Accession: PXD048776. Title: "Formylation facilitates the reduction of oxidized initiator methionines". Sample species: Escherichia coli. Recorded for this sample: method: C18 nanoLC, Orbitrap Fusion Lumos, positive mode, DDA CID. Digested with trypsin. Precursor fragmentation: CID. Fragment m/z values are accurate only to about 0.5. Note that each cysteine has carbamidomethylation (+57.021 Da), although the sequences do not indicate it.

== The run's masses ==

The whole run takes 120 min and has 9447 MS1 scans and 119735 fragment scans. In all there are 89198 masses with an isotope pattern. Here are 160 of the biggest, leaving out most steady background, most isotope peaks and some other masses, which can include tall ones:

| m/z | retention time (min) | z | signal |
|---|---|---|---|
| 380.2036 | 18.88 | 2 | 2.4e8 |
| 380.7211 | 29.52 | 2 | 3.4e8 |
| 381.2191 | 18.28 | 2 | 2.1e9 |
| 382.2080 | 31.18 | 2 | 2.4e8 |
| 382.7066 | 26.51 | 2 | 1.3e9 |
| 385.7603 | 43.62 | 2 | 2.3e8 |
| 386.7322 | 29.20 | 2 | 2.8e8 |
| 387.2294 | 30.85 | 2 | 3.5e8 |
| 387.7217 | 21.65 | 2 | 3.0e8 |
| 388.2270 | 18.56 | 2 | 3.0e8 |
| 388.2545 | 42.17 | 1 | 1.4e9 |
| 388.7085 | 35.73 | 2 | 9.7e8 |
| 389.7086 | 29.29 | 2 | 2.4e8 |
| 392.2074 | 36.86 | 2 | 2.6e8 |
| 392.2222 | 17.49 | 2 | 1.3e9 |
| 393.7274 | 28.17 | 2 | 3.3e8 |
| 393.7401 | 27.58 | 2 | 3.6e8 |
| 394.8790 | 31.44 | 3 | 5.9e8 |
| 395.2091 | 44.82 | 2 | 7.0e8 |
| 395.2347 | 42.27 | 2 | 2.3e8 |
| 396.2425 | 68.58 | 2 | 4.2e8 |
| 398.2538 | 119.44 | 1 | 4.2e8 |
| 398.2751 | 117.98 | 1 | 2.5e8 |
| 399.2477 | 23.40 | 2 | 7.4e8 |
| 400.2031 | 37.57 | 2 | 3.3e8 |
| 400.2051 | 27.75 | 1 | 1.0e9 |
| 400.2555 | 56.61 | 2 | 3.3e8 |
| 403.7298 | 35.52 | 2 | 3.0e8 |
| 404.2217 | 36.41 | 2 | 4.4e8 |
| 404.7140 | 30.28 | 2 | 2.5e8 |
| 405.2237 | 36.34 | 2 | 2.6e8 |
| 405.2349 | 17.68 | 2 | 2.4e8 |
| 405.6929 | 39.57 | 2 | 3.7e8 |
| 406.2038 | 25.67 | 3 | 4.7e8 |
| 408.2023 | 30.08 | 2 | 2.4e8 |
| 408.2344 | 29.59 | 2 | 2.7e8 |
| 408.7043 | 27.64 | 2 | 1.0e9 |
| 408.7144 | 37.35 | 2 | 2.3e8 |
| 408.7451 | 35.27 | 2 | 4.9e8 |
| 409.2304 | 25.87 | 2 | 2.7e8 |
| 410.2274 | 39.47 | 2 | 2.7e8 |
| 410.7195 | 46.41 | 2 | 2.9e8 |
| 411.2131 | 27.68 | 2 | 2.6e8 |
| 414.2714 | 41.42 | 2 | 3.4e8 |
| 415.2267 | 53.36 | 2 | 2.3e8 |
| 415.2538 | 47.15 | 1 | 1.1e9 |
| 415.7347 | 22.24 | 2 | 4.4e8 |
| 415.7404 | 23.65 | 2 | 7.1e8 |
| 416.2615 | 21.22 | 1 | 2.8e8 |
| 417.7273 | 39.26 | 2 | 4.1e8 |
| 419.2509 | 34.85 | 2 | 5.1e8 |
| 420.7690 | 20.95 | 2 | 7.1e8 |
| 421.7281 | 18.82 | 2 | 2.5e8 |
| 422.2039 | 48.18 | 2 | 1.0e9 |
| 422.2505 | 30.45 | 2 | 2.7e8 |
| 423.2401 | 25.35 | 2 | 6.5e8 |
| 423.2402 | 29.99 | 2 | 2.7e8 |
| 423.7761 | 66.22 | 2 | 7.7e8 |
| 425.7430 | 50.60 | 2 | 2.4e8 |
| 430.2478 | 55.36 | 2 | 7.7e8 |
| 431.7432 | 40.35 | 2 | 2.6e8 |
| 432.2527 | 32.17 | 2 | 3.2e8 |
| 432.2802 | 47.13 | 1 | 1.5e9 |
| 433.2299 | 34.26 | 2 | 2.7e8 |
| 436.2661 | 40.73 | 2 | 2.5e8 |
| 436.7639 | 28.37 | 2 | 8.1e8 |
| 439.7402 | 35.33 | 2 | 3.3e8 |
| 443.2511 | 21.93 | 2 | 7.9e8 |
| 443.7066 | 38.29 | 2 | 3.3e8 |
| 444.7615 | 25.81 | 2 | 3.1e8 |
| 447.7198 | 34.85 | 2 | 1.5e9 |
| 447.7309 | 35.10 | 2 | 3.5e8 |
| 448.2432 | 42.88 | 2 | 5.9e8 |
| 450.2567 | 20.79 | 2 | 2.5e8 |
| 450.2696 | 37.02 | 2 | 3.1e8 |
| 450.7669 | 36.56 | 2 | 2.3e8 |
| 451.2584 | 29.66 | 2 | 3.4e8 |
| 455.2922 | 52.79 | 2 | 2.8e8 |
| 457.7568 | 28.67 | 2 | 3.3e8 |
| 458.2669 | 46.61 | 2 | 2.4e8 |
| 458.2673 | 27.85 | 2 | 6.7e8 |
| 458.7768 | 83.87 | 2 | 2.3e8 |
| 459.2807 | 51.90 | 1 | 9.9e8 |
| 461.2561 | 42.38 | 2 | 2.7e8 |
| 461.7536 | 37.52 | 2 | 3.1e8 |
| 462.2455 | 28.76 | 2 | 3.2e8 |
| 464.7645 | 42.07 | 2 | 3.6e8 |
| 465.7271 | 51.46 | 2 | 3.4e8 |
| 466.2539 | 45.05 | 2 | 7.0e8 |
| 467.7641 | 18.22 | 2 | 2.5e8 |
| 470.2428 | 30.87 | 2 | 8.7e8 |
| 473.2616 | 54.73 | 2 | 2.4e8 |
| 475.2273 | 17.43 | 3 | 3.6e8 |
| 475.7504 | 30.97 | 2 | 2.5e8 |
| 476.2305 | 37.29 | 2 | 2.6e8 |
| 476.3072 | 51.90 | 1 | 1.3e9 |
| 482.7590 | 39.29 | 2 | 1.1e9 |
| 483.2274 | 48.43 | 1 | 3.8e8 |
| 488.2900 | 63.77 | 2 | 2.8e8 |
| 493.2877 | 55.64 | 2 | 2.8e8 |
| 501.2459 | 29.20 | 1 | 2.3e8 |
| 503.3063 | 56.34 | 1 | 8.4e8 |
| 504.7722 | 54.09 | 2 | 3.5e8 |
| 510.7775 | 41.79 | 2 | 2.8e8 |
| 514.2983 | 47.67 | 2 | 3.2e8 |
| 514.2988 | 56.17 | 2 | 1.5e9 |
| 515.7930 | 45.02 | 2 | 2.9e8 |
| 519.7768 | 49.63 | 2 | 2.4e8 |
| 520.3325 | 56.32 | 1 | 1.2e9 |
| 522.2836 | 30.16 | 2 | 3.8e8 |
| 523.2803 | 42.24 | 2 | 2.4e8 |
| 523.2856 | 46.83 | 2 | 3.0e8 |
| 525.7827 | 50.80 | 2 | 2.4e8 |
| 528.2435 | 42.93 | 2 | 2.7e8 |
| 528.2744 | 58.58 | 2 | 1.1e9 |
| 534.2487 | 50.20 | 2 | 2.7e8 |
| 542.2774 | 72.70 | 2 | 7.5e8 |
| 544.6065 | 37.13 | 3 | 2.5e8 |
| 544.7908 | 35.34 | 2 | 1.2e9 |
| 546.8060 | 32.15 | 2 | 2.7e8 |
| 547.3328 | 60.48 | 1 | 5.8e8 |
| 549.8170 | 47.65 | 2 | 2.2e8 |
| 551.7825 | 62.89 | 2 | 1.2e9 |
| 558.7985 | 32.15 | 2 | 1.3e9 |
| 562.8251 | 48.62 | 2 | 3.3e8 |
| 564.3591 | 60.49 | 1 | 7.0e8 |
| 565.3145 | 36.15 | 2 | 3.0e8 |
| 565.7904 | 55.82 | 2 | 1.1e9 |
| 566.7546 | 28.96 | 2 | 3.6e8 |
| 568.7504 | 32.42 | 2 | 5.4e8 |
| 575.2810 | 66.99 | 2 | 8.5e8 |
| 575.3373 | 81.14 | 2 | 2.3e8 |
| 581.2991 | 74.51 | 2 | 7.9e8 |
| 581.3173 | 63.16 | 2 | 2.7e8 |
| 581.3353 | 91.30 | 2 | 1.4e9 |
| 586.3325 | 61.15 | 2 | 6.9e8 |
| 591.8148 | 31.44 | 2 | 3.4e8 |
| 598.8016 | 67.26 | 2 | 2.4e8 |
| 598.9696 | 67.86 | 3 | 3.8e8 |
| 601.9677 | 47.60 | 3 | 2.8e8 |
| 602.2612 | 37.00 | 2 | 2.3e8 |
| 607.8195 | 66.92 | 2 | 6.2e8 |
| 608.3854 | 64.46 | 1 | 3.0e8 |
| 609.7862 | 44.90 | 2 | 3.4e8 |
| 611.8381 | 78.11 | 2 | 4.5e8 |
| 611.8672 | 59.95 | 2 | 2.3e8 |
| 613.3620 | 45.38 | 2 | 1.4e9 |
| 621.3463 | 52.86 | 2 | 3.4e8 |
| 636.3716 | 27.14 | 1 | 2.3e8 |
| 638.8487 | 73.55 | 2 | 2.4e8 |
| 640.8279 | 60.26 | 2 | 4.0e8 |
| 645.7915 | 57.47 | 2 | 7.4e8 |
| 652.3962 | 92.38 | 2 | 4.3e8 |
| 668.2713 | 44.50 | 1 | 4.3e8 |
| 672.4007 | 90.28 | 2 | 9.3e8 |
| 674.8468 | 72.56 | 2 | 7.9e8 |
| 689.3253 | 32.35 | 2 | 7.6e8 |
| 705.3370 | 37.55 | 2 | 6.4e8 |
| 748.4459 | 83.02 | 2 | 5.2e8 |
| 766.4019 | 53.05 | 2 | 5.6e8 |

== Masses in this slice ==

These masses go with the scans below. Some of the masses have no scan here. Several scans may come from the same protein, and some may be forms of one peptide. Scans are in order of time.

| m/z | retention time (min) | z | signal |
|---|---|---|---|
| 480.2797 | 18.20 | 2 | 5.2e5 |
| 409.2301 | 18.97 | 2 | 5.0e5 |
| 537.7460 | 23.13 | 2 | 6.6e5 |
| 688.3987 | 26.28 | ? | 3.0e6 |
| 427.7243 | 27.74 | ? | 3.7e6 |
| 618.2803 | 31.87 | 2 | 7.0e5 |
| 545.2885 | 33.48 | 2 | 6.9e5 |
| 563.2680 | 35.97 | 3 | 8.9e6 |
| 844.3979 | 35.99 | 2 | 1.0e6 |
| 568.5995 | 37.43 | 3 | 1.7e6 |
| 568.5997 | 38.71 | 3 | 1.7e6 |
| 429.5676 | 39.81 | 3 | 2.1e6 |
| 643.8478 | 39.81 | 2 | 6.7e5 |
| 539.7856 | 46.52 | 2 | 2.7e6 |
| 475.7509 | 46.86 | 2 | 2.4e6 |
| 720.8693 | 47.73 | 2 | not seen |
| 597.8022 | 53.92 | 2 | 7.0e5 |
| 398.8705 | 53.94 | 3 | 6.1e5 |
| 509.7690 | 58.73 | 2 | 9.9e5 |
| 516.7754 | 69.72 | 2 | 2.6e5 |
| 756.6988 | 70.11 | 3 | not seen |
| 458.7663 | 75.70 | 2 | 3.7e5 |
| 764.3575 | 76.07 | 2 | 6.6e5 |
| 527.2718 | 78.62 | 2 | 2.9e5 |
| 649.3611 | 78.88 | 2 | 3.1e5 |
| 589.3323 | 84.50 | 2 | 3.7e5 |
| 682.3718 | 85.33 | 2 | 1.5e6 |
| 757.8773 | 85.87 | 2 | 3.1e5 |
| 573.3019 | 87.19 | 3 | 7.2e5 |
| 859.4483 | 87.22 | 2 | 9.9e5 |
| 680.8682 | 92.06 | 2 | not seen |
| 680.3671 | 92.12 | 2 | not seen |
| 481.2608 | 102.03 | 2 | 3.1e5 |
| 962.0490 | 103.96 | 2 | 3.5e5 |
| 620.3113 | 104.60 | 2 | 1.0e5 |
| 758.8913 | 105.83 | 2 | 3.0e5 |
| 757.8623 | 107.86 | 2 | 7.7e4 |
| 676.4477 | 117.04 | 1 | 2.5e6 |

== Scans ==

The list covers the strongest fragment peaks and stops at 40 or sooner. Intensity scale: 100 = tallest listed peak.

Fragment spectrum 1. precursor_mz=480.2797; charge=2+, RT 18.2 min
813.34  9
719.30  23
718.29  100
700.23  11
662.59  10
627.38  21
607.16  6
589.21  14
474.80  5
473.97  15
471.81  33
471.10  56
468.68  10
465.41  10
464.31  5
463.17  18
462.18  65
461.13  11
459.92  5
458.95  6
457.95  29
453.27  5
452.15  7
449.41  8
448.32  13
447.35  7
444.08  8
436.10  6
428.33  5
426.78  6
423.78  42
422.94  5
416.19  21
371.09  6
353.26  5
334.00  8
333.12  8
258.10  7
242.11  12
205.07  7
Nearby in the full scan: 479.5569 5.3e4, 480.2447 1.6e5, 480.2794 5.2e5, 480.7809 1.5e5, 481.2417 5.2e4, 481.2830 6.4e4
Call: LKEQSNIK
Conf.: confident, 99%
Other contenders: none in contention
Protein: Putative glycosyltransferase WbbK (wbbK, P37751)
Peaks accounted for:
461.13 → y4
589.21 → y5
718.29 → y6
423.78 → y7++
242.11 → b2
371.09 → b3
700.23 → b6
813.34 → b7
444.08 → y4-NH3
353.26 → b3-H2O
471.10 → precursor-H2O++
719.30 → y6 iso1

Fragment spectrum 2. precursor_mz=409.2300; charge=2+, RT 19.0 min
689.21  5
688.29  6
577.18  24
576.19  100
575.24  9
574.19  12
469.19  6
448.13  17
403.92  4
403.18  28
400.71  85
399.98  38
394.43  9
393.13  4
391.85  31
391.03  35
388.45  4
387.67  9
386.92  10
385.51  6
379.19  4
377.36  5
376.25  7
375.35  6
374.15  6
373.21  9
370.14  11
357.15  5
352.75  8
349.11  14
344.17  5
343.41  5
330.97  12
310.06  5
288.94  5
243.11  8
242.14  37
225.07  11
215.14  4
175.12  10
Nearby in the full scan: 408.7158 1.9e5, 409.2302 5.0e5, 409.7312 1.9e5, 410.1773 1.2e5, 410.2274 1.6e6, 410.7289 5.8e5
Call: LQQVSSR
Conf.: fairly confident, 95%
Other contenders: none in contention
Protein: HTH-type transcriptional regulator BetI (betI, Q8X6C3)
Peaks accounted for:
175.12 → y1
349.11 → y3
448.13 → y4
576.19 → y5
352.75 → y6++
242.14 → b2
370.14 → b3
469.19 → b4
225.07 → b2-NH3
399.98 → precursor-H2O++
577.18 → y5 iso1

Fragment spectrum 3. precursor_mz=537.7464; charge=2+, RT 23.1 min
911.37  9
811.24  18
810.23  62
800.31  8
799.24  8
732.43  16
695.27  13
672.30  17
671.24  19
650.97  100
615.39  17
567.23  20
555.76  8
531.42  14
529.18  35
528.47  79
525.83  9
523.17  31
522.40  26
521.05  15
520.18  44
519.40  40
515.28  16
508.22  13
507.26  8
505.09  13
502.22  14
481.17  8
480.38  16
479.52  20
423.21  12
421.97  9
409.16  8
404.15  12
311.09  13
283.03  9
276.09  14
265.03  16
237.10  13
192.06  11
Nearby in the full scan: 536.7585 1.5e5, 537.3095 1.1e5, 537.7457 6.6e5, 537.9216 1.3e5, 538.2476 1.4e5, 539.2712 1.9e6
Call: YTDQYQTR
Conf.: confident, 99%
Other contenders: none in contention
Protein: Membrane-bound lytic murein transglycosylase C (mltC, Q8XCS6)
Peaks accounted for:
276.09 → y2
404.15 → y3
567.23 → y4
695.27 → y5
810.23 → y6
911.37 → y7
265.03 → b2
508.22 → b4
671.24 → b5
799.24 → b6
237.10 → a2
528.47 → precursor-H2O++
811.24 → y6 iso1

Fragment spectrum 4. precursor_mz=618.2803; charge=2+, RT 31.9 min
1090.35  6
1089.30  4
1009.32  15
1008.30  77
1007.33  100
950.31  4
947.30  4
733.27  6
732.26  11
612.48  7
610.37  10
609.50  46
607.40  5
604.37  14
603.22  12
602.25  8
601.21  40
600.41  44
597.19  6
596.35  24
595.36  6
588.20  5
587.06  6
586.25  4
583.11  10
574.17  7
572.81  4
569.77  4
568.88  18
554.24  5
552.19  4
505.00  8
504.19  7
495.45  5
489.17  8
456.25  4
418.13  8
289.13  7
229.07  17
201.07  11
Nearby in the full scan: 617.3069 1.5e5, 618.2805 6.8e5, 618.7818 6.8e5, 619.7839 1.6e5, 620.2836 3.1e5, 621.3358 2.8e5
Call: no peptide assigned

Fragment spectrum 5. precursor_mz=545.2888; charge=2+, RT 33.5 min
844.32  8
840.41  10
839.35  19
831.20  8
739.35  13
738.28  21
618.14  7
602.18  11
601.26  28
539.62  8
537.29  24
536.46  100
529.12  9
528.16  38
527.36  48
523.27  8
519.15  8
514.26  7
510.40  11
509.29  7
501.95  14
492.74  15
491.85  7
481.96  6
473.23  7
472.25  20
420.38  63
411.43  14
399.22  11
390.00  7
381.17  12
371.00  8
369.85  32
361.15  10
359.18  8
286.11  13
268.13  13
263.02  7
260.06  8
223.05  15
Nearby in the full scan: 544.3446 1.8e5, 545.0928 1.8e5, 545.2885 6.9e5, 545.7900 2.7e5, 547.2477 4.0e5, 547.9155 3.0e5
Call: SYTHELIAR
Conf.: confident, 99%
Other contenders: none in contention
Protein: Glutamate racemase (murI, P63633)
Peaks accounted for:
359.18 → y3
472.25 → y4
601.26 → y5
738.28 → y6
369.85 → y6++
839.35 → y7
420.38 → y7++
501.95 → y8++
618.14 → b5
844.32 → b7
223.05 → a2
536.46 → precursor-H2O++
473.23 → y4 iso1
602.18 → y5 iso1
739.35 → y6 iso1
840.41 → y7 iso1

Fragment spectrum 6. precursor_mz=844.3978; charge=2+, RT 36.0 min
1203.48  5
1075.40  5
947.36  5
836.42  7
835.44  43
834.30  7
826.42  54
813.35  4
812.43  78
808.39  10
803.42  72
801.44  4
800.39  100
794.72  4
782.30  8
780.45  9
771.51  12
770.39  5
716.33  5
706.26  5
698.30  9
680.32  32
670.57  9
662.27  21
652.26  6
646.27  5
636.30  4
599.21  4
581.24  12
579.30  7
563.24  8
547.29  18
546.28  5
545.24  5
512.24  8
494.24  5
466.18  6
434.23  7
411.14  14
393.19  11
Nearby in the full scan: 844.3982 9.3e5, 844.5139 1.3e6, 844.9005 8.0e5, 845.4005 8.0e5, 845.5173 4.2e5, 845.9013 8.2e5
Call: EM(ox)AHQQIGM(ox)EVLNR
Conf.: fairly confident, 90%
Other contenders: none in contention
Protein: Translation initiation factor IF-3 (infC, P0A709)
Peaks accounted for:
834.30 → y7
947.36 → y8
1075.40 → y9
1203.48 → y10
706.26 → y12++
835.44 → precursor-H2O++

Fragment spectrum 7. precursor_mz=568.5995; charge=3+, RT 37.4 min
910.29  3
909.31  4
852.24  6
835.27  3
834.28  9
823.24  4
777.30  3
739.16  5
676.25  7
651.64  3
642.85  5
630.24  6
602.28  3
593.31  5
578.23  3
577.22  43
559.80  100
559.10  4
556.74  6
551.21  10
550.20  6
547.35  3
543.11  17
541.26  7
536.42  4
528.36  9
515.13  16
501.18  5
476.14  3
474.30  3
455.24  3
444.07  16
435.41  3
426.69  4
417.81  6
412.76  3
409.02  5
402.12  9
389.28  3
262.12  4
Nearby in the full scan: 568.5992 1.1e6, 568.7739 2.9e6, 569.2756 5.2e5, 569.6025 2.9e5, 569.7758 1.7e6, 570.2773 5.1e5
Call: EM(diox)AHQQIGM(ox)EVLNR
Conf.: leaning, 80%
Other contenders: none in contention
Protein: Translation initiation factor IF-3 (infC, P0A709), if the peptide is right
Peaks accounted for:
402.12 → y3
630.24 → y5
777.30 → y6
834.28 → y7
417.81 → y7++
474.30 → y8++
651.64 → b11++
739.16 → b6-H2O
852.24 → b7-H2O
909.31 → b8-H2O
835.27 → y7 iso1

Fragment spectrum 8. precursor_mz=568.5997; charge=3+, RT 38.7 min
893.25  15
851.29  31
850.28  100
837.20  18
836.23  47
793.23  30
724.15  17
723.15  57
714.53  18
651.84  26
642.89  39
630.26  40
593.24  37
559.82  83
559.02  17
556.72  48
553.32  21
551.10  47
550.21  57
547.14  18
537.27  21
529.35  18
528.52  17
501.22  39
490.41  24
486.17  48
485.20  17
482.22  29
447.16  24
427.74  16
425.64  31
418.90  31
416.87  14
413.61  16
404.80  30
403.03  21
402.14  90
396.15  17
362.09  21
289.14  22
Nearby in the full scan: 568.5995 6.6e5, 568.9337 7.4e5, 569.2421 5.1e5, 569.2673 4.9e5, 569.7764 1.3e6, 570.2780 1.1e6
Call: EM(ox)AHQQIGM(diox)EVLNR
Conf.: fairly confident, 85%
Other contenders: none in contention
Protein: Translation initiation factor IF-3 (infC, P0A709)
Peaks accounted for:
289.14 → y2
402.14 → y3
501.22 → y4
630.26 → y5
793.23 → y6
850.28 → y7
425.64 → y7++
482.22 → y8++
714.53 → y12++
485.20 → b4
427.74 → b7++
651.84 → b11++
403.03 → y3 iso1
851.29 → y7 iso1

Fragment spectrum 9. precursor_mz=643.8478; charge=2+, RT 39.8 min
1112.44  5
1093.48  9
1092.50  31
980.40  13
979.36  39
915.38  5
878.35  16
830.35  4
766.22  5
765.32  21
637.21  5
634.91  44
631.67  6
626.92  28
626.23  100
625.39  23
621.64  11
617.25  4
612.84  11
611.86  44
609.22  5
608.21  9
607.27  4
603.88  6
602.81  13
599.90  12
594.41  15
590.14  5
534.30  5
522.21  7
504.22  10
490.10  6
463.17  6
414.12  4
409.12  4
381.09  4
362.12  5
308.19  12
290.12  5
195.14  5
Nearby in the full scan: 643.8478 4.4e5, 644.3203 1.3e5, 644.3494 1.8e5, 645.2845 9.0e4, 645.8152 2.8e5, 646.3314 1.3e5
Call: GHLTLQM(ox)TTLR
Conf.: confident, 99%
Other contenders: none in contention
Protein: Phenylalanine--tRNA ligase alpha subunit (pheS, P08312)
Peaks accounted for:
637.21 → y5
765.32 → y6
878.35 → y7
979.36 → y8
1092.50 → y9
195.14 → b2
308.19 → b3
409.12 → b4
522.21 → b5
1112.44 → b10
290.12 → b3-H2O
504.22 → b5-H2O
381.09 → a4
634.91 → precursor-H2O++
766.22 → y6 iso1
980.40 → y8 iso1
1093.48 → y9 iso1

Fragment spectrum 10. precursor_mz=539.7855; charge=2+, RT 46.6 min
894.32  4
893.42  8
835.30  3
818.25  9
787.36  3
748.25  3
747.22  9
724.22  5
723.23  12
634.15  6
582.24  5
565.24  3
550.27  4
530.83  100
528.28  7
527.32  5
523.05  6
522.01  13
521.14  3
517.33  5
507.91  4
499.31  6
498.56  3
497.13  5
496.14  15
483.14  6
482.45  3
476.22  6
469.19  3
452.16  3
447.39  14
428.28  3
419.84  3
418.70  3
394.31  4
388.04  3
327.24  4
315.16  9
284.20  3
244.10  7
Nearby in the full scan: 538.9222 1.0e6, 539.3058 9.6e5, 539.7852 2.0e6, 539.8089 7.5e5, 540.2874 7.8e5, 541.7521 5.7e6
Call: QM(diox)IM(ox)VLAPK
Conf.: fairly confident, 90%
Other contenders: none in contention
Protein: Translation initiation factor IF-3 (infC, P0A709)
Peaks accounted for:
244.10 → y2
315.16 → y3
428.28 → y4
527.32 → y5
787.36 → y7
835.30 → b7
388.04 → b3-NH3
634.15 → b5-NH3
747.22 → b6-NH3
818.25 → b7-NH3
530.83 → precursor-H2O++
748.25 → b6-NH3 iso1

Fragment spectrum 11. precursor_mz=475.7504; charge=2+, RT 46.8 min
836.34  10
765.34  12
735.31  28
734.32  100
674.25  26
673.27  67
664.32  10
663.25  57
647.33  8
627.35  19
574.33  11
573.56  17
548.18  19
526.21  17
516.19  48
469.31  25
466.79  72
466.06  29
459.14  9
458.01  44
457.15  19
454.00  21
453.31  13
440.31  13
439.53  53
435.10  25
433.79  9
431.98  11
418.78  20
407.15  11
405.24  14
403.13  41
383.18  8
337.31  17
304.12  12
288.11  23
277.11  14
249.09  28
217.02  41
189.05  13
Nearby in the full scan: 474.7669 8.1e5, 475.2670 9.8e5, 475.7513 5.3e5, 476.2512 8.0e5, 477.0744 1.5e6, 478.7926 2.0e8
Call: SEAFIVER
Conf.: confident, 99%
Other contenders: none in contention
Protein: Glutamate racemase (murI, P63633)
Peaks accounted for:
304.12 → y2
403.13 → y3
516.19 → y4
663.25 → y5
734.32 → y6
217.02 → b2
288.11 → b3
435.10 → b4
548.18 → b5
647.33 → b6
189.05 → a2
407.15 → a4
466.79 → precursor-H2O++
664.32 → y5 iso1
735.31 → y6 iso1

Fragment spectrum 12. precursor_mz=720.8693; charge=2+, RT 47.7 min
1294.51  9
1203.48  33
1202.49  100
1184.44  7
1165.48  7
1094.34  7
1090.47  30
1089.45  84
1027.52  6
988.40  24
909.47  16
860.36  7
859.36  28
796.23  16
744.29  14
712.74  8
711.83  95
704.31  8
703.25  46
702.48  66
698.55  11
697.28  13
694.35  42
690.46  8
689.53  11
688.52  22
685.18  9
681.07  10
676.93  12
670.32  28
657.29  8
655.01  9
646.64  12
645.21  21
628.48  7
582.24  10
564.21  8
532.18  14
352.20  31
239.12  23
Call: THLTEDVINAAEK
Conf.: confident, 99%
Other contenders: none in contention
Protein: D-3-phosphoglycerate dehydrogenase (serA, P0A9T2)
Peaks accounted for:
532.18 → y5
645.21 → y6
744.29 → y7
859.36 → y8
988.40 → y9
1089.45 → y10
1202.49 → y11
670.32 → y12++
239.12 → b2
352.20 → b3
582.24 → b5
697.28 → b6
796.23 → b7
909.47 → b8
1094.34 → b10
1165.48 → b11
1294.51 → b12
628.48 → y6-NH3
1184.44 → y11-H2O
564.21 → b5-H2O
711.83 → precursor-H2O++
860.36 → y8 iso1
1090.47 → y10 iso1
1203.48 → y11 iso1

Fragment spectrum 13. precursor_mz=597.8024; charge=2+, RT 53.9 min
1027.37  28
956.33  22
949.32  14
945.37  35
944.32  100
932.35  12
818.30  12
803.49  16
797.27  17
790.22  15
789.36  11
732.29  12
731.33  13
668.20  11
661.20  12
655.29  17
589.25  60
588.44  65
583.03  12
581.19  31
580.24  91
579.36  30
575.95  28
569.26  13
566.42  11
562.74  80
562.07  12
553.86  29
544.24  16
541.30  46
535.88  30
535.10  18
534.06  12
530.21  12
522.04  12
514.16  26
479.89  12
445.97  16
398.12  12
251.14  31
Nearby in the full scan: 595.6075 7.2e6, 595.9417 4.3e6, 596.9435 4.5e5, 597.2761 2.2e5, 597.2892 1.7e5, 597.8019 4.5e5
Call: LHFEYVVCK
Conf.: confident, 98%
Other contenders: none in contention
Protein: Putative glycosyltransferase WbbK (wbbK, P37751)
Peaks accounted for:
668.20 → y5
797.27 → y6
944.32 → y7
541.30 → y8++
251.14 → b2
398.12 → b3
789.36 → b6
588.44 → precursor-H2O++
945.37 → y7 iso1

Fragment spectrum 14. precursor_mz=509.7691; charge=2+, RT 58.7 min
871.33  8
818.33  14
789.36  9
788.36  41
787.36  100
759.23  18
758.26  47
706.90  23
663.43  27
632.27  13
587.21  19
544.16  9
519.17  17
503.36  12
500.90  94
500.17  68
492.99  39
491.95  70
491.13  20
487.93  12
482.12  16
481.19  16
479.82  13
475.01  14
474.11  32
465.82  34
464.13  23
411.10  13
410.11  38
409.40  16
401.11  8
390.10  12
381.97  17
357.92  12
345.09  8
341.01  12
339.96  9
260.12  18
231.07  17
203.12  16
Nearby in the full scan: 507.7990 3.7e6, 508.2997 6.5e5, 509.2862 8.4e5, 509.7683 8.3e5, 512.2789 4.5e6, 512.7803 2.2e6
Call: LSWLESQR
Conf.: fairly confident, 95%
Other contenders: none in contention
Protein: Sensor histidine kinase QseE (qseE, Q8XA47) (or a close relative)
Peaks accounted for:
390.10 → y3
519.17 → y4
260.12 → y4++
632.27 → y5
818.33 → y6
410.11 → y6++
500.17 → b4
500.90 → precursor-H2O++

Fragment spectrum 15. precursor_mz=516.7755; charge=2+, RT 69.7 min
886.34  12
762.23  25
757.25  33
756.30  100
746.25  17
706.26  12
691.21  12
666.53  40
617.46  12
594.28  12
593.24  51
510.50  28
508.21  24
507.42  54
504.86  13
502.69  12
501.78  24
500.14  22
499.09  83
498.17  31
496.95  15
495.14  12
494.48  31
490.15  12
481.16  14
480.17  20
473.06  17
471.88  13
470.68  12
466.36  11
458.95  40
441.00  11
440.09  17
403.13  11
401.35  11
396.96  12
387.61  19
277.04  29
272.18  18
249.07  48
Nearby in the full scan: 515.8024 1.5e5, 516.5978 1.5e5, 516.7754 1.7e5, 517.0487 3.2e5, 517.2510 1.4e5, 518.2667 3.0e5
Call: M(diox)LYGLIYK
Conf.: fairly confident, 85%
Other contenders: none in contention
Protein: Putative glycosyltransferase WbbK (wbbK, P37751)
Peaks accounted for:
593.24 → y5
756.30 → y6
277.04 → b2
440.09 → b3
886.34 → b7
249.07 → a2
507.42 → precursor-H2O++
594.28 → y5 iso1
757.25 → y6 iso1

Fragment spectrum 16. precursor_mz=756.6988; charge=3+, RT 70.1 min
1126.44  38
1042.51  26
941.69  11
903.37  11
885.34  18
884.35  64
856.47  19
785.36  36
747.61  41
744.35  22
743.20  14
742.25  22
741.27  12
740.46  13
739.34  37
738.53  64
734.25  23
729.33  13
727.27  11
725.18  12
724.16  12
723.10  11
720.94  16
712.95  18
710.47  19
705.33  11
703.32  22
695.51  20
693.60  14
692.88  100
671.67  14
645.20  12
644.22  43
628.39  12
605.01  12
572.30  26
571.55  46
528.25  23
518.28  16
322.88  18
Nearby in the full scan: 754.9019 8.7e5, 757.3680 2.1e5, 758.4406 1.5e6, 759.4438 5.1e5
Call: AEEAGVDLVEISPNAEPP(ox)VCR
Conf.: doubtful, 20%
Other contenders: AEEAGVDLVEISPNAEP(ox)PVCR [doubtful, 20%]
The site of the modification is ambiguous.
Protein: Translation initiation factor IF-3 (infC, P0A709), if the peptide is right
Peaks accounted for, assuming the first:
644.22 → y5
322.88 → y5++
528.25 → y9++
571.55 → y10++
628.39 → y11++
692.88 → y12++
742.25 → y13++
856.47 → y15++
785.36 → b8
884.35 → b9
1126.44 → b11
712.95 → b14++
645.20 → y5 iso1
885.34 → b9 iso1

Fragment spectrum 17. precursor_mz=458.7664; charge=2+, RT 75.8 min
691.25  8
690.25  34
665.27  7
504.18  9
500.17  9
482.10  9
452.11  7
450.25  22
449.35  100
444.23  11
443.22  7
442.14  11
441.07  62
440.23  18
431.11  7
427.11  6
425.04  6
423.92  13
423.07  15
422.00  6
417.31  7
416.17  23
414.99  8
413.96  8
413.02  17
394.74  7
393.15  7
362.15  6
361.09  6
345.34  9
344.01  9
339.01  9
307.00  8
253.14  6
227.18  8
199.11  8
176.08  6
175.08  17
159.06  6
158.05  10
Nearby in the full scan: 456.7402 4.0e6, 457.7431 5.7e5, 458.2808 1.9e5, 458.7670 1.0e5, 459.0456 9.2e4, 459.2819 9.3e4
Call: ILWLSER
Conf.: leaning, 70%
Other contenders: none in contention
Protein: Sensor histidine kinase QseE (qseE, Q8XA47) (or a close relative), if the peptide is right
Peaks accounted for:
175.08 → y1
504.18 → y4
690.25 → y5
227.18 → b2
158.05 → y1-NH3
393.15 → y6-H2O++
199.11 → a2
449.35 → precursor-H2O++
159.06 → immonium W
691.25 → y5 iso1

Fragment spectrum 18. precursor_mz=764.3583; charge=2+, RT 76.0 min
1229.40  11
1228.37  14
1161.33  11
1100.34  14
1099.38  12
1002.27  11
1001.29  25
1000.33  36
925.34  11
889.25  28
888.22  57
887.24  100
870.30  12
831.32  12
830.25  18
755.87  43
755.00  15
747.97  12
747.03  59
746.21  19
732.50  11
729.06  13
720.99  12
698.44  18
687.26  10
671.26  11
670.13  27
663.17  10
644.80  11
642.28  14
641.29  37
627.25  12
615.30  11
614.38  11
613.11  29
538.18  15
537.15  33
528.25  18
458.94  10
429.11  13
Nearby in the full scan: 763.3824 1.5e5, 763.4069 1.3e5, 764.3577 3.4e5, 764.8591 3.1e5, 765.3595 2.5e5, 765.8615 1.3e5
Call: WLEVLGCGM(ox)VHPN
Conf.: fairly confident, 95%
Other contenders: none in contention
Protein: Phenylalanine--tRNA ligase alpha subunit (pheS, P08312)
Peaks accounted for:
613.11 → y5
670.13 → y6
830.25 → y7
887.24 → y8
1000.33 → y9
1099.38 → y10
1228.37 → y11
429.11 → b3
528.25 → b4
641.29 → b5
1161.33 → b10
698.44 → b12++ or b6
642.28 → b5 iso1
831.32 → y7 iso1
888.22 → y8 iso1
1001.29 → y9 iso1
1229.40 → y11 iso1

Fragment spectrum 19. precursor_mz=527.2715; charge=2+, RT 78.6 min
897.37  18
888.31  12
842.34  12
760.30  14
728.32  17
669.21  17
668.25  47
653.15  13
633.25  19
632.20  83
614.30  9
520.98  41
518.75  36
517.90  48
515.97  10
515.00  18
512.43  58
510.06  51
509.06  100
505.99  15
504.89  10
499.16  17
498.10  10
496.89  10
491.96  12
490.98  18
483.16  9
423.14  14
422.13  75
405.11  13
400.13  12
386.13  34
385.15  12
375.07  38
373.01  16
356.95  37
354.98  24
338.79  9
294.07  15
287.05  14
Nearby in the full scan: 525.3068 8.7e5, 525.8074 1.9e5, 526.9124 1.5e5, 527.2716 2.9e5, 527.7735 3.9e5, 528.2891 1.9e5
Call: NTAVFVQQF
Conf.: confident, 99%
Other contenders: none in contention
Protein: Putative glycosyltransferase WbbK (wbbK, P37751)
Peaks accounted for:
294.07 → y2
422.13 → y3
668.25 → y5
287.05 → b3
386.13 → b4
632.20 → b6
760.30 → b7
888.31 → b8
405.11 → y3-NH3
614.30 → b6-H2O
517.90 → precursor-H2O++
423.14 → y3 iso1
633.25 → b6 iso1
669.21 → y5 iso1

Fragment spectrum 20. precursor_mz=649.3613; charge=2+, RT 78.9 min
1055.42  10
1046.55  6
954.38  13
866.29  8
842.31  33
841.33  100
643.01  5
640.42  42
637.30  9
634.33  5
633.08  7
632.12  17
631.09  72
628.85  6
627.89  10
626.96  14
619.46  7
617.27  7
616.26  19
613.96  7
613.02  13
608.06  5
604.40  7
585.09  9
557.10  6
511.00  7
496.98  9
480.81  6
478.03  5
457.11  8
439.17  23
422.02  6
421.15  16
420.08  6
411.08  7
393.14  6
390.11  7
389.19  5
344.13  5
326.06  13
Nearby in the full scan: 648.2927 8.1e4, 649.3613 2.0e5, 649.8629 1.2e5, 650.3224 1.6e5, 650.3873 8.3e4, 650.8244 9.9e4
Call: ELTLPQPVWSK
Conf.: confident, 99%
Other contenders: none in contention
Protein: Inner membrane-spanning protein YciB (yciB, P0A711)
Peaks accounted for:
420.08 → y3
616.26 → y5
841.33 → y7
421.15 → y7++
954.38 → y8
1055.42 → y9
585.09 → y10++
344.13 → b3
457.11 → b4
326.06 → b3-H2O
439.17 → b4-H2O
1046.55 → b9-H2O
640.42 → precursor-H2O++
617.27 → y5 iso1
842.31 → y7 iso1

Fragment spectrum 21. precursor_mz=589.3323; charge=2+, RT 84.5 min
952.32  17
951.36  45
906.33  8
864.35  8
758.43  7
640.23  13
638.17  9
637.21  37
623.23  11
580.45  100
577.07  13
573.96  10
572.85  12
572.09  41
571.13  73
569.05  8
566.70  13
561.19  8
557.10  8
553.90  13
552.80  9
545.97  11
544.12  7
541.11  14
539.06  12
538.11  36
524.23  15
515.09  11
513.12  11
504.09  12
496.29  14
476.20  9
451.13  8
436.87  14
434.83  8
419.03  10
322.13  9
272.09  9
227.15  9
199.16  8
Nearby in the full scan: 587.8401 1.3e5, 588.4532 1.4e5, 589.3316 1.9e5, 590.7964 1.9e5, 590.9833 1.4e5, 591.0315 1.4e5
Call: LLSNLVSEFR
Conf.: confident, 99%
Other contenders: none in contention
Protein: HTH-type transcriptional regulator BetI (betI, Q8X6C3)
Peaks accounted for:
322.13 → y2
451.13 → y3
538.11 → y4
637.21 → y5
864.35 → y7
951.36 → y8
476.20 → y8++
227.15 → b2
541.11 → b5
640.23 → b6
524.23 → b5-NH3
623.23 → b6-NH3
199.16 → a2
580.45 → precursor-H2O++
539.06 → y4 iso1
638.17 → y5 iso1
952.32 → y8 iso1

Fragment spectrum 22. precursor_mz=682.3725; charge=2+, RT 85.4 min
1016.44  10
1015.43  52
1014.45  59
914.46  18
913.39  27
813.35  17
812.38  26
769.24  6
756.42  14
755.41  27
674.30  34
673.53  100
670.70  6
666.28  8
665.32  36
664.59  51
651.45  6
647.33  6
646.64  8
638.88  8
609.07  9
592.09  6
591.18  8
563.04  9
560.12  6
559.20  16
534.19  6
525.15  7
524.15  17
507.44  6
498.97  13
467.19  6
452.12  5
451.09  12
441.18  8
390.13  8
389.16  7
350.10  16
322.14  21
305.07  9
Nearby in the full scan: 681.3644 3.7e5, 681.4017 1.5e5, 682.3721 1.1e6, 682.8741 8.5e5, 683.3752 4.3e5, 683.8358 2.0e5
Call: WYTTGPVGLLTR
Conf.: confident, 99%
Other contenders: none in contention
Protein: Glycine betaine/proline betaine transport system permease protein ProW (proW, P14176)
Peaks accounted for:
389.16 → y3
559.20 → y5
755.41 → y7
812.38 → y8
913.39 → y9
1014.45 → y10
350.10 → b2
451.09 → b3
609.07 → b5
534.19 → b4-H2O
591.18 → b5-H2O
322.14 → a2
524.15 → a4
673.53 → precursor-H2O++
560.12 → y5 iso1
756.42 → y7 iso1
813.35 → y8 iso1
914.46 → y9 iso1

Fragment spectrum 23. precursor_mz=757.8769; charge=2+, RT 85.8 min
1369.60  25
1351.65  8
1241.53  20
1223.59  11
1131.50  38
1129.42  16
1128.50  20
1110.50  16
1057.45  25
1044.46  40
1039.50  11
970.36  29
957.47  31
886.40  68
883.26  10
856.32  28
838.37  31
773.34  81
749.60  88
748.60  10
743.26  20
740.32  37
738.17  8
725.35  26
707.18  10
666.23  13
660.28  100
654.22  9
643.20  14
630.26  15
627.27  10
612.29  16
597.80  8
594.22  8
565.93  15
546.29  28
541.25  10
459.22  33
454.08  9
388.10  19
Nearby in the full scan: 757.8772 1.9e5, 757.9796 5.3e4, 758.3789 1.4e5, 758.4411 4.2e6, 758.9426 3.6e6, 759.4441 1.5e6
Call: NTAVFVQQFWM(ox)K
Conf.: fairly confident, 90%
Other contenders: none in contention
Protein: Putative glycosyltransferase WbbK (wbbK, P37751)
Peaks accounted for:
627.27 → y4
883.26 → y6
743.26 → b7-NH3
1351.65 → b11-NH3

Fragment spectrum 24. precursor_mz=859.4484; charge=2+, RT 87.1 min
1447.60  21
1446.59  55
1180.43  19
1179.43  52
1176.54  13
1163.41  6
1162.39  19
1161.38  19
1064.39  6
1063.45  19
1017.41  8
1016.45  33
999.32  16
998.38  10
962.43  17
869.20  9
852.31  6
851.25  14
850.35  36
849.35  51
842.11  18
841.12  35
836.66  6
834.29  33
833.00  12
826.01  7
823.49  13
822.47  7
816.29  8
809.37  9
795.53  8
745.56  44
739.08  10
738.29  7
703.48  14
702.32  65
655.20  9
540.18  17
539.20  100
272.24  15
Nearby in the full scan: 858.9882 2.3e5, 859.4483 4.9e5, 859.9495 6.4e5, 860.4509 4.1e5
Call: NNPSELTIFYPAVPR
Conf.: confident, 99%
Other contenders: none in contention
Protein: Putative glycosyltransferase WbbK (wbbK, P37751)
Peaks accounted for:
272.24 → y2
539.20 → y5
702.32 → y6
849.35 → y7
962.43 → y8
1063.45 → y9
1176.54 → y10
745.56 → y13++
655.20 → b6
869.20 → b8
1016.45 → b9
1179.43 → b10
1446.59 → b13
738.29 → b7-H2O
998.38 → b9-H2O
999.32 → b9-NH3
1161.38 → b10-H2O
1162.39 → b10-NH3
540.18 → y5 iso1
703.48 → y6 iso1
1017.41 → b9 iso1
1064.39 → y9 iso1
1163.41 → b10-NH3 iso1
1180.43 → b10 iso1
1447.60 → b13 iso1

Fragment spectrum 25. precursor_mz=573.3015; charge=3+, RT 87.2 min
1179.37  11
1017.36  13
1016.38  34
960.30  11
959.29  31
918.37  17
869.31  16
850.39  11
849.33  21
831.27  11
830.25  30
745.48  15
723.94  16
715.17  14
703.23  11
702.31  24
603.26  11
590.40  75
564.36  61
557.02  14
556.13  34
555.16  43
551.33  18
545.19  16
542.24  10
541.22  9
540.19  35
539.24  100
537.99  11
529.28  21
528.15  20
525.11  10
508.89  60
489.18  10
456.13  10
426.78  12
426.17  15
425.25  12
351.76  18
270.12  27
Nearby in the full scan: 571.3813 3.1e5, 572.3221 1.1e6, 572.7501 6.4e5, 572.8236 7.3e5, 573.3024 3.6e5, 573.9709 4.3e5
Same neutral mass as scan 24, in a different charge state and at about the same time. The peaks in common include scan 24's b8, b9, b10, y5, y6, y7 and y13++.
Call: NNPSELTIFYPAVPR
Conf.: fairly confident, 90%
Other contenders: none in contention
Protein: Putative glycosyltransferase WbbK (wbbK, P37751)
Peaks accounted for:
539.24 → y5
270.12 → y5++
702.31 → y6
351.76 → y6++
849.33 → y7
425.25 → y7++
745.48 → y13++
542.24 → b5
869.31 → b8
1016.38 → b9
508.89 → b9++
1179.37 → b10
590.40 → b10++
723.94 → b13++
525.11 → b5-NH3
426.17 → b8-H2O++
540.19 → y5 iso1
703.23 → y6 iso1
850.39 → y7 iso1
1017.36 → b9 iso1

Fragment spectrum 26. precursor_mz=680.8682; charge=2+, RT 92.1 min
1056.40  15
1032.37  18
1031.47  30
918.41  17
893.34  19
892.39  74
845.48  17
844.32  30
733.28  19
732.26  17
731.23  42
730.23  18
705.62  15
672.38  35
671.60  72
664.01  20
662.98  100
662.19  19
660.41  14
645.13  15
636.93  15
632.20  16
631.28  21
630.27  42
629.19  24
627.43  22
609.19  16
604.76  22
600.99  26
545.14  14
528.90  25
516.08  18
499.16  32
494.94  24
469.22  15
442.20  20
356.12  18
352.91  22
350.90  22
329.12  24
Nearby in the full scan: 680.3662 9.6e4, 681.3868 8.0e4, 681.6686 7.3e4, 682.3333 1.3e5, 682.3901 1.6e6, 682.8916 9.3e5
Call: DTLWLTGDLVAR picked at isotope +1
Conf.: doubtful, 35%
Other contenders: none in contention
Protein: Bis(5'-nucleosyl)-tetraphosphatase, symmetrical (apaH, Q8XA15), if the peptide is right
Peaks accounted for:
630.27 → y6
731.23 → y7
844.32 → y8
516.08 → b4
629.19 → b5
730.23 → b6
671.60 → precursor-H2O++
631.28 → y6 iso1
732.26 → y7 iso1
845.48 → y8 iso1

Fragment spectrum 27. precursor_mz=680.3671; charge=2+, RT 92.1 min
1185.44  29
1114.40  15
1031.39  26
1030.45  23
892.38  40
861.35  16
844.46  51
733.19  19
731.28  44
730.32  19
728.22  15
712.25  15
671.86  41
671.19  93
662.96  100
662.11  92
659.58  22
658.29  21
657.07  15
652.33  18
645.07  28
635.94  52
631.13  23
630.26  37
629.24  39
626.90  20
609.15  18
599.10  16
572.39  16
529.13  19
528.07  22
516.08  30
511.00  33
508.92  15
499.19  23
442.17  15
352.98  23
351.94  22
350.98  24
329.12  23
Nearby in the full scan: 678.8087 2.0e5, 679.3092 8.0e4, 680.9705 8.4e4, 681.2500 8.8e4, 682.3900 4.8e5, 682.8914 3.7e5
Call: DTLWLTGDLVAR
Conf.: confident, 99%
Other contenders: none in contention
Protein: Bis(5'-nucleosyl)-tetraphosphatase, symmetrical (apaH, Q8XA15)
Peaks accounted for:
630.26 → y6
731.28 → y7
844.46 → y8
1030.45 → y9
572.39 → y10++
516.08 → b4
629.24 → b5
730.32 → b6
1114.40 → b10
1185.44 → b11
712.25 → b6-H2O
671.19 → precursor-H2O++

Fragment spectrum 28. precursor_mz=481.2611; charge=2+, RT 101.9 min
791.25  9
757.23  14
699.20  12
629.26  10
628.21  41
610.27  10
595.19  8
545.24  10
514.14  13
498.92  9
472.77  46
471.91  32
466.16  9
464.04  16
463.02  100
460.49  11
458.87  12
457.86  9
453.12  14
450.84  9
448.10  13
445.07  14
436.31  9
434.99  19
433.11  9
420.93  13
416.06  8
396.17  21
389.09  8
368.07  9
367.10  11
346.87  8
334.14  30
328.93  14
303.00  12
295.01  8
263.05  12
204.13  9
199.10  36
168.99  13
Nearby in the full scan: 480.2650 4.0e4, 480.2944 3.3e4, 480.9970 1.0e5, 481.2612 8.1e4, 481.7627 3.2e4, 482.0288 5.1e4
Call: GIPVFNAPF
Conf.: confident, 99%
Other contenders: none in contention
Protein: D-3-phosphoglycerate dehydrogenase (serA, P0A9T2)
Peaks accounted for:
263.05 → y2
334.14 → y3
448.10 → y4
595.19 → y5
791.25 → y7
367.10 → b4
514.14 → b5
628.21 → b6
699.20 → b7
610.27 → b6-H2O
471.91 → precursor-H2O++
629.26 → b6 iso1

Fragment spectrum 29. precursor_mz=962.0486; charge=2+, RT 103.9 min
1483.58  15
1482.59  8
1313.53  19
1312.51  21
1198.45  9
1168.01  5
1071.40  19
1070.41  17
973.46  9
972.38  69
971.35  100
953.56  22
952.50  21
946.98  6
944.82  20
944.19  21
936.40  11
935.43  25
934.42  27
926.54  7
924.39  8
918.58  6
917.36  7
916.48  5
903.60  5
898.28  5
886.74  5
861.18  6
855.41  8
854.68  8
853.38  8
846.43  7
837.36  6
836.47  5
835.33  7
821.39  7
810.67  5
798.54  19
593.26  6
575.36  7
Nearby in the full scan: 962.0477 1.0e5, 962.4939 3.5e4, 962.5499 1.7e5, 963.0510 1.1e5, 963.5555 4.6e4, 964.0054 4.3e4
Call: LTILGINQVPADLIEASR
Conf.: fairly confident, 90%
Other contenders: none in contention
Protein: Glycine betaine/proline betaine transport system permease protein ProW (proW, P14176)
Peaks accounted for:
575.36 → y5
971.35 → y9
1070.41 → y10
1198.45 → y11
1312.51 → y12
1482.59 → y14
798.54 → y15++
855.41 → y16++
853.38 → b8
952.50 → b9
593.26 → b6-H2O
835.33 → b8-H2O
934.42 → b9-H2O
924.39 → a9
972.38 → y9 iso1
1313.53 → y12 iso1

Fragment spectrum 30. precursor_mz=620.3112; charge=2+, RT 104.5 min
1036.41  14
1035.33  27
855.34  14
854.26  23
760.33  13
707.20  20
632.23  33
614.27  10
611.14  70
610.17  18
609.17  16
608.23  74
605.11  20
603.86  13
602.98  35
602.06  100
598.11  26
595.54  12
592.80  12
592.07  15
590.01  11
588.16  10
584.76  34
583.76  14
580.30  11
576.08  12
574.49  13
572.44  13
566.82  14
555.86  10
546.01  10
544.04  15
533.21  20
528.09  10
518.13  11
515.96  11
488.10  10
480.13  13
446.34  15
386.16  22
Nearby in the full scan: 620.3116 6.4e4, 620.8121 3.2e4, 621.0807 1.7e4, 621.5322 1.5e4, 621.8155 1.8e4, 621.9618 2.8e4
Relative to scan 19, the neutral mass is about 186.08 Da heavier. The peaks in common include scan 19's b4, b6 and b7. Moved by the same mass: scan 19's y2 to 480.13 (y3 here), y3 to 608.23 (y4 here), y5 to 854.26 (y6 here).
Call: NTAVFVQQFW
Conf.: confident, 99%
Other contenders: none in contention
Protein: Putative glycosyltransferase WbbK (wbbK, P37751)
Peaks accounted for:
480.13 → y3
608.23 → y4
707.20 → y5
854.26 → y6
386.16 → b4
533.21 → b5
632.23 → b6
760.33 → b7
1035.33 → b9
614.27 → b6-H2O
611.14 → precursor-H2O++
609.17 → y4 iso1
855.34 → y6 iso1
1036.41 → b9 iso1

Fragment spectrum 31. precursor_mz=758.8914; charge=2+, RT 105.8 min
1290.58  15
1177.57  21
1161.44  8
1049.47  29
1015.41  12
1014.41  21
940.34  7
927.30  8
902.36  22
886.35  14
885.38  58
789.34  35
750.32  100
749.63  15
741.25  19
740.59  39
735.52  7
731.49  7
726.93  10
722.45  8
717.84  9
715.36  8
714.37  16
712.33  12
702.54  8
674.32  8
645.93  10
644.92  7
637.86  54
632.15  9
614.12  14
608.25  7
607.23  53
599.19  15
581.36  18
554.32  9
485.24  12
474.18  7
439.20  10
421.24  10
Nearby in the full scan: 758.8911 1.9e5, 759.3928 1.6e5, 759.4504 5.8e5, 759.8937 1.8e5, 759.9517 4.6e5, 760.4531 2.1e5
Call: EILM(ox)EPSFFLFK
Conf.: fairly confident, 90%
Other contenders: none in contention
Protein: Putative glycosyltransferase WbbK (wbbK, P37751)
Peaks accounted for:
554.32 → y4
885.38 → y7
1014.41 → y8
1161.44 → y9
581.36 → y9++
637.86 → y10++
632.15 → b5
485.24 → b4-H2O
614.12 → b5-H2O
750.32 → precursor-H2O++
886.35 → y7 iso1
1015.41 → y8 iso1

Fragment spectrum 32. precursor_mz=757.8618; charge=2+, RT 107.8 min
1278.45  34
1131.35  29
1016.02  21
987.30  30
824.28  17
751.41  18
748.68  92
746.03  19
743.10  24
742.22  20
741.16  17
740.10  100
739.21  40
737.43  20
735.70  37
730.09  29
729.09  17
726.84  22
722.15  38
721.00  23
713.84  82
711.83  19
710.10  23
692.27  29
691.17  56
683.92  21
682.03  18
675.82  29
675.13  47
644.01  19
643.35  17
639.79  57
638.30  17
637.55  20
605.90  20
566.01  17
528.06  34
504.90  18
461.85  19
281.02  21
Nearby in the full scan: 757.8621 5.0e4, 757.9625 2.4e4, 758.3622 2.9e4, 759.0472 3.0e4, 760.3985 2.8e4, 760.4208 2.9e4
Call: NVGIDPEVYSGFAF
Conf.: fairly confident, 85%
Other contenders: none in contention
Protein: Phenylalanine--tRNA ligase alpha subunit (pheS, P08312)
Peaks accounted for:
528.06 → y5
691.17 → y6
824.28 → b8
987.30 → b9
1278.45 → b12
1131.35 → y10 or b11
748.68 → precursor-H2O++
692.27 → y6 iso1

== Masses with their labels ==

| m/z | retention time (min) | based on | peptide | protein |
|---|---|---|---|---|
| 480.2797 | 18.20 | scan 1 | LKEQSNIK | wbbK |
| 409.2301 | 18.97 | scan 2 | LQQVSSR | betI |
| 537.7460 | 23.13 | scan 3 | YTDQYQTR | mltC |
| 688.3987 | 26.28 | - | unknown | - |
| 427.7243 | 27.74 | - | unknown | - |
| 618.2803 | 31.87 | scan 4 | unknown | - |
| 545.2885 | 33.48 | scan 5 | SYTHELIAR | murI |
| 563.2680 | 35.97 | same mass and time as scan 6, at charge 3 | EM(ox)AHQQIGM(ox)EVLNR | infC |
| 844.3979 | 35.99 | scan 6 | EM(ox)AHQQIGM(ox)EVLNR | infC |
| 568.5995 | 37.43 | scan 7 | EM(diox)AHQQIGM(ox)EVLNR (uncertain) | infC, if the peptide is right |
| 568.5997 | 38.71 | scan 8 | EM(ox)AHQQIGM(diox)EVLNR | infC |
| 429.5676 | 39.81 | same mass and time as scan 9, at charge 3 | GHLTLQM(ox)TTLR | pheS |
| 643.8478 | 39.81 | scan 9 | GHLTLQM(ox)TTLR | pheS |
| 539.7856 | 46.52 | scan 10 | QM(diox)IM(ox)VLAPK | infC |
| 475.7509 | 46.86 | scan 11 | SEAFIVER | murI |
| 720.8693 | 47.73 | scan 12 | THLTEDVINAAEK | serA |
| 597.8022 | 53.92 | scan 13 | LHFEYVVCK | wbbK |
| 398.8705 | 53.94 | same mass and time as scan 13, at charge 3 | LHFEYVVCK | wbbK |
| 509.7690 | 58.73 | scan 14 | LSWLESQR | qseE (or a close relative) |
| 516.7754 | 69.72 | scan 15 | M(diox)LYGLIYK | wbbK |
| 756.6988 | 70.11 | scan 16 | AEEAGVDLVEISPNAEPP(ox)VCR (only a guess) | infC, if the peptide is right |
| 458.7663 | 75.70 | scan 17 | ILWLSER (uncertain) | qseE (or a close relative), if the peptide is right |
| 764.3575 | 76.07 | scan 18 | WLEVLGCGM(ox)VHPN | pheS |
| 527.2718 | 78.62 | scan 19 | NTAVFVQQF | wbbK |
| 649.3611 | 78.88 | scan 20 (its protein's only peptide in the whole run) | ELTLPQPVWSK | yciB (rests on one peptide) |
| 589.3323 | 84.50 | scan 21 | LLSNLVSEFR | betI |
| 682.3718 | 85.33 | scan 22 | WYTTGPVGLLTR | proW |
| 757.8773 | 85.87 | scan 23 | NTAVFVQQFWM(ox)K | wbbK |
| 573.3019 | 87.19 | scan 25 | NNPSELTIFYPAVPR | wbbK |
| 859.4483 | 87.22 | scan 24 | NNPSELTIFYPAVPR | wbbK |
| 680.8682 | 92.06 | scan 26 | DTLWLTGDLVAR picked at isotope +1 (only a guess) | apaH, if the peptide is right |
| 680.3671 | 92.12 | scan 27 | DTLWLTGDLVAR | apaH |
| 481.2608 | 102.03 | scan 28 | GIPVFNAPF | serA |
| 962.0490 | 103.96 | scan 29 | LTILGINQVPADLIEASR | proW |
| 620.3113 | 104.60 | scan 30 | NTAVFVQQFW | wbbK |
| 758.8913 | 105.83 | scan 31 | EILM(ox)EPSFFLFK | wbbK |
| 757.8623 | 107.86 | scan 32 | NVGIDPEVYSGFAF | pheS |
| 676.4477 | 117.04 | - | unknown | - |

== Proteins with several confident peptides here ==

- Scans 1, 13, 15, 19, 23, 24, 25, 30 and 31: 8 peptides of Putative glycosyltransferase WbbK (wbbK, P37751). These scans cover residues 70-78, 122-141, 147-158, 194-208 and 223-230 of its 372 residues.
- Scans 2 and 21: 2 peptides of HTH-type transcriptional regulator BetI (betI, Q8X6C3). These scans cover residues 125-131 and 133-142 of its 195 residues.
- Scans 5 and 11: 2 peptides of Glutamate racemase (murI, P63633). These scans cover residues 64-71 and 142-150 of its 285 residues.
- Scans 6, 8 and 10: 2 peptides of Translation initiation factor IF-3 (infC, P0A709). These scans cover residues 134-147 and 169-177 of its 180 residues. Scans 7 and 16 may belong here too.
- Scans 9, 18 and 32: 3 peptides of Phenylalanine--tRNA ligase alpha subunit (pheS, P08312). These scans cover residues 36-46, 266-278 and 282-295 of its 327 residues.
- Scans 12 and 28: 2 peptides of D-3-phosphoglycerate dehydrogenase (serA, P0A9T2). These scans cover residues 63-75 and 98-106 of its 410 residues.
- Scans 22 and 29: 2 peptides of Glycine betaine/proline betaine transport system permease protein ProW (proW, P14176). These scans cover residues 225-242 and 339-350 of its 354 residues.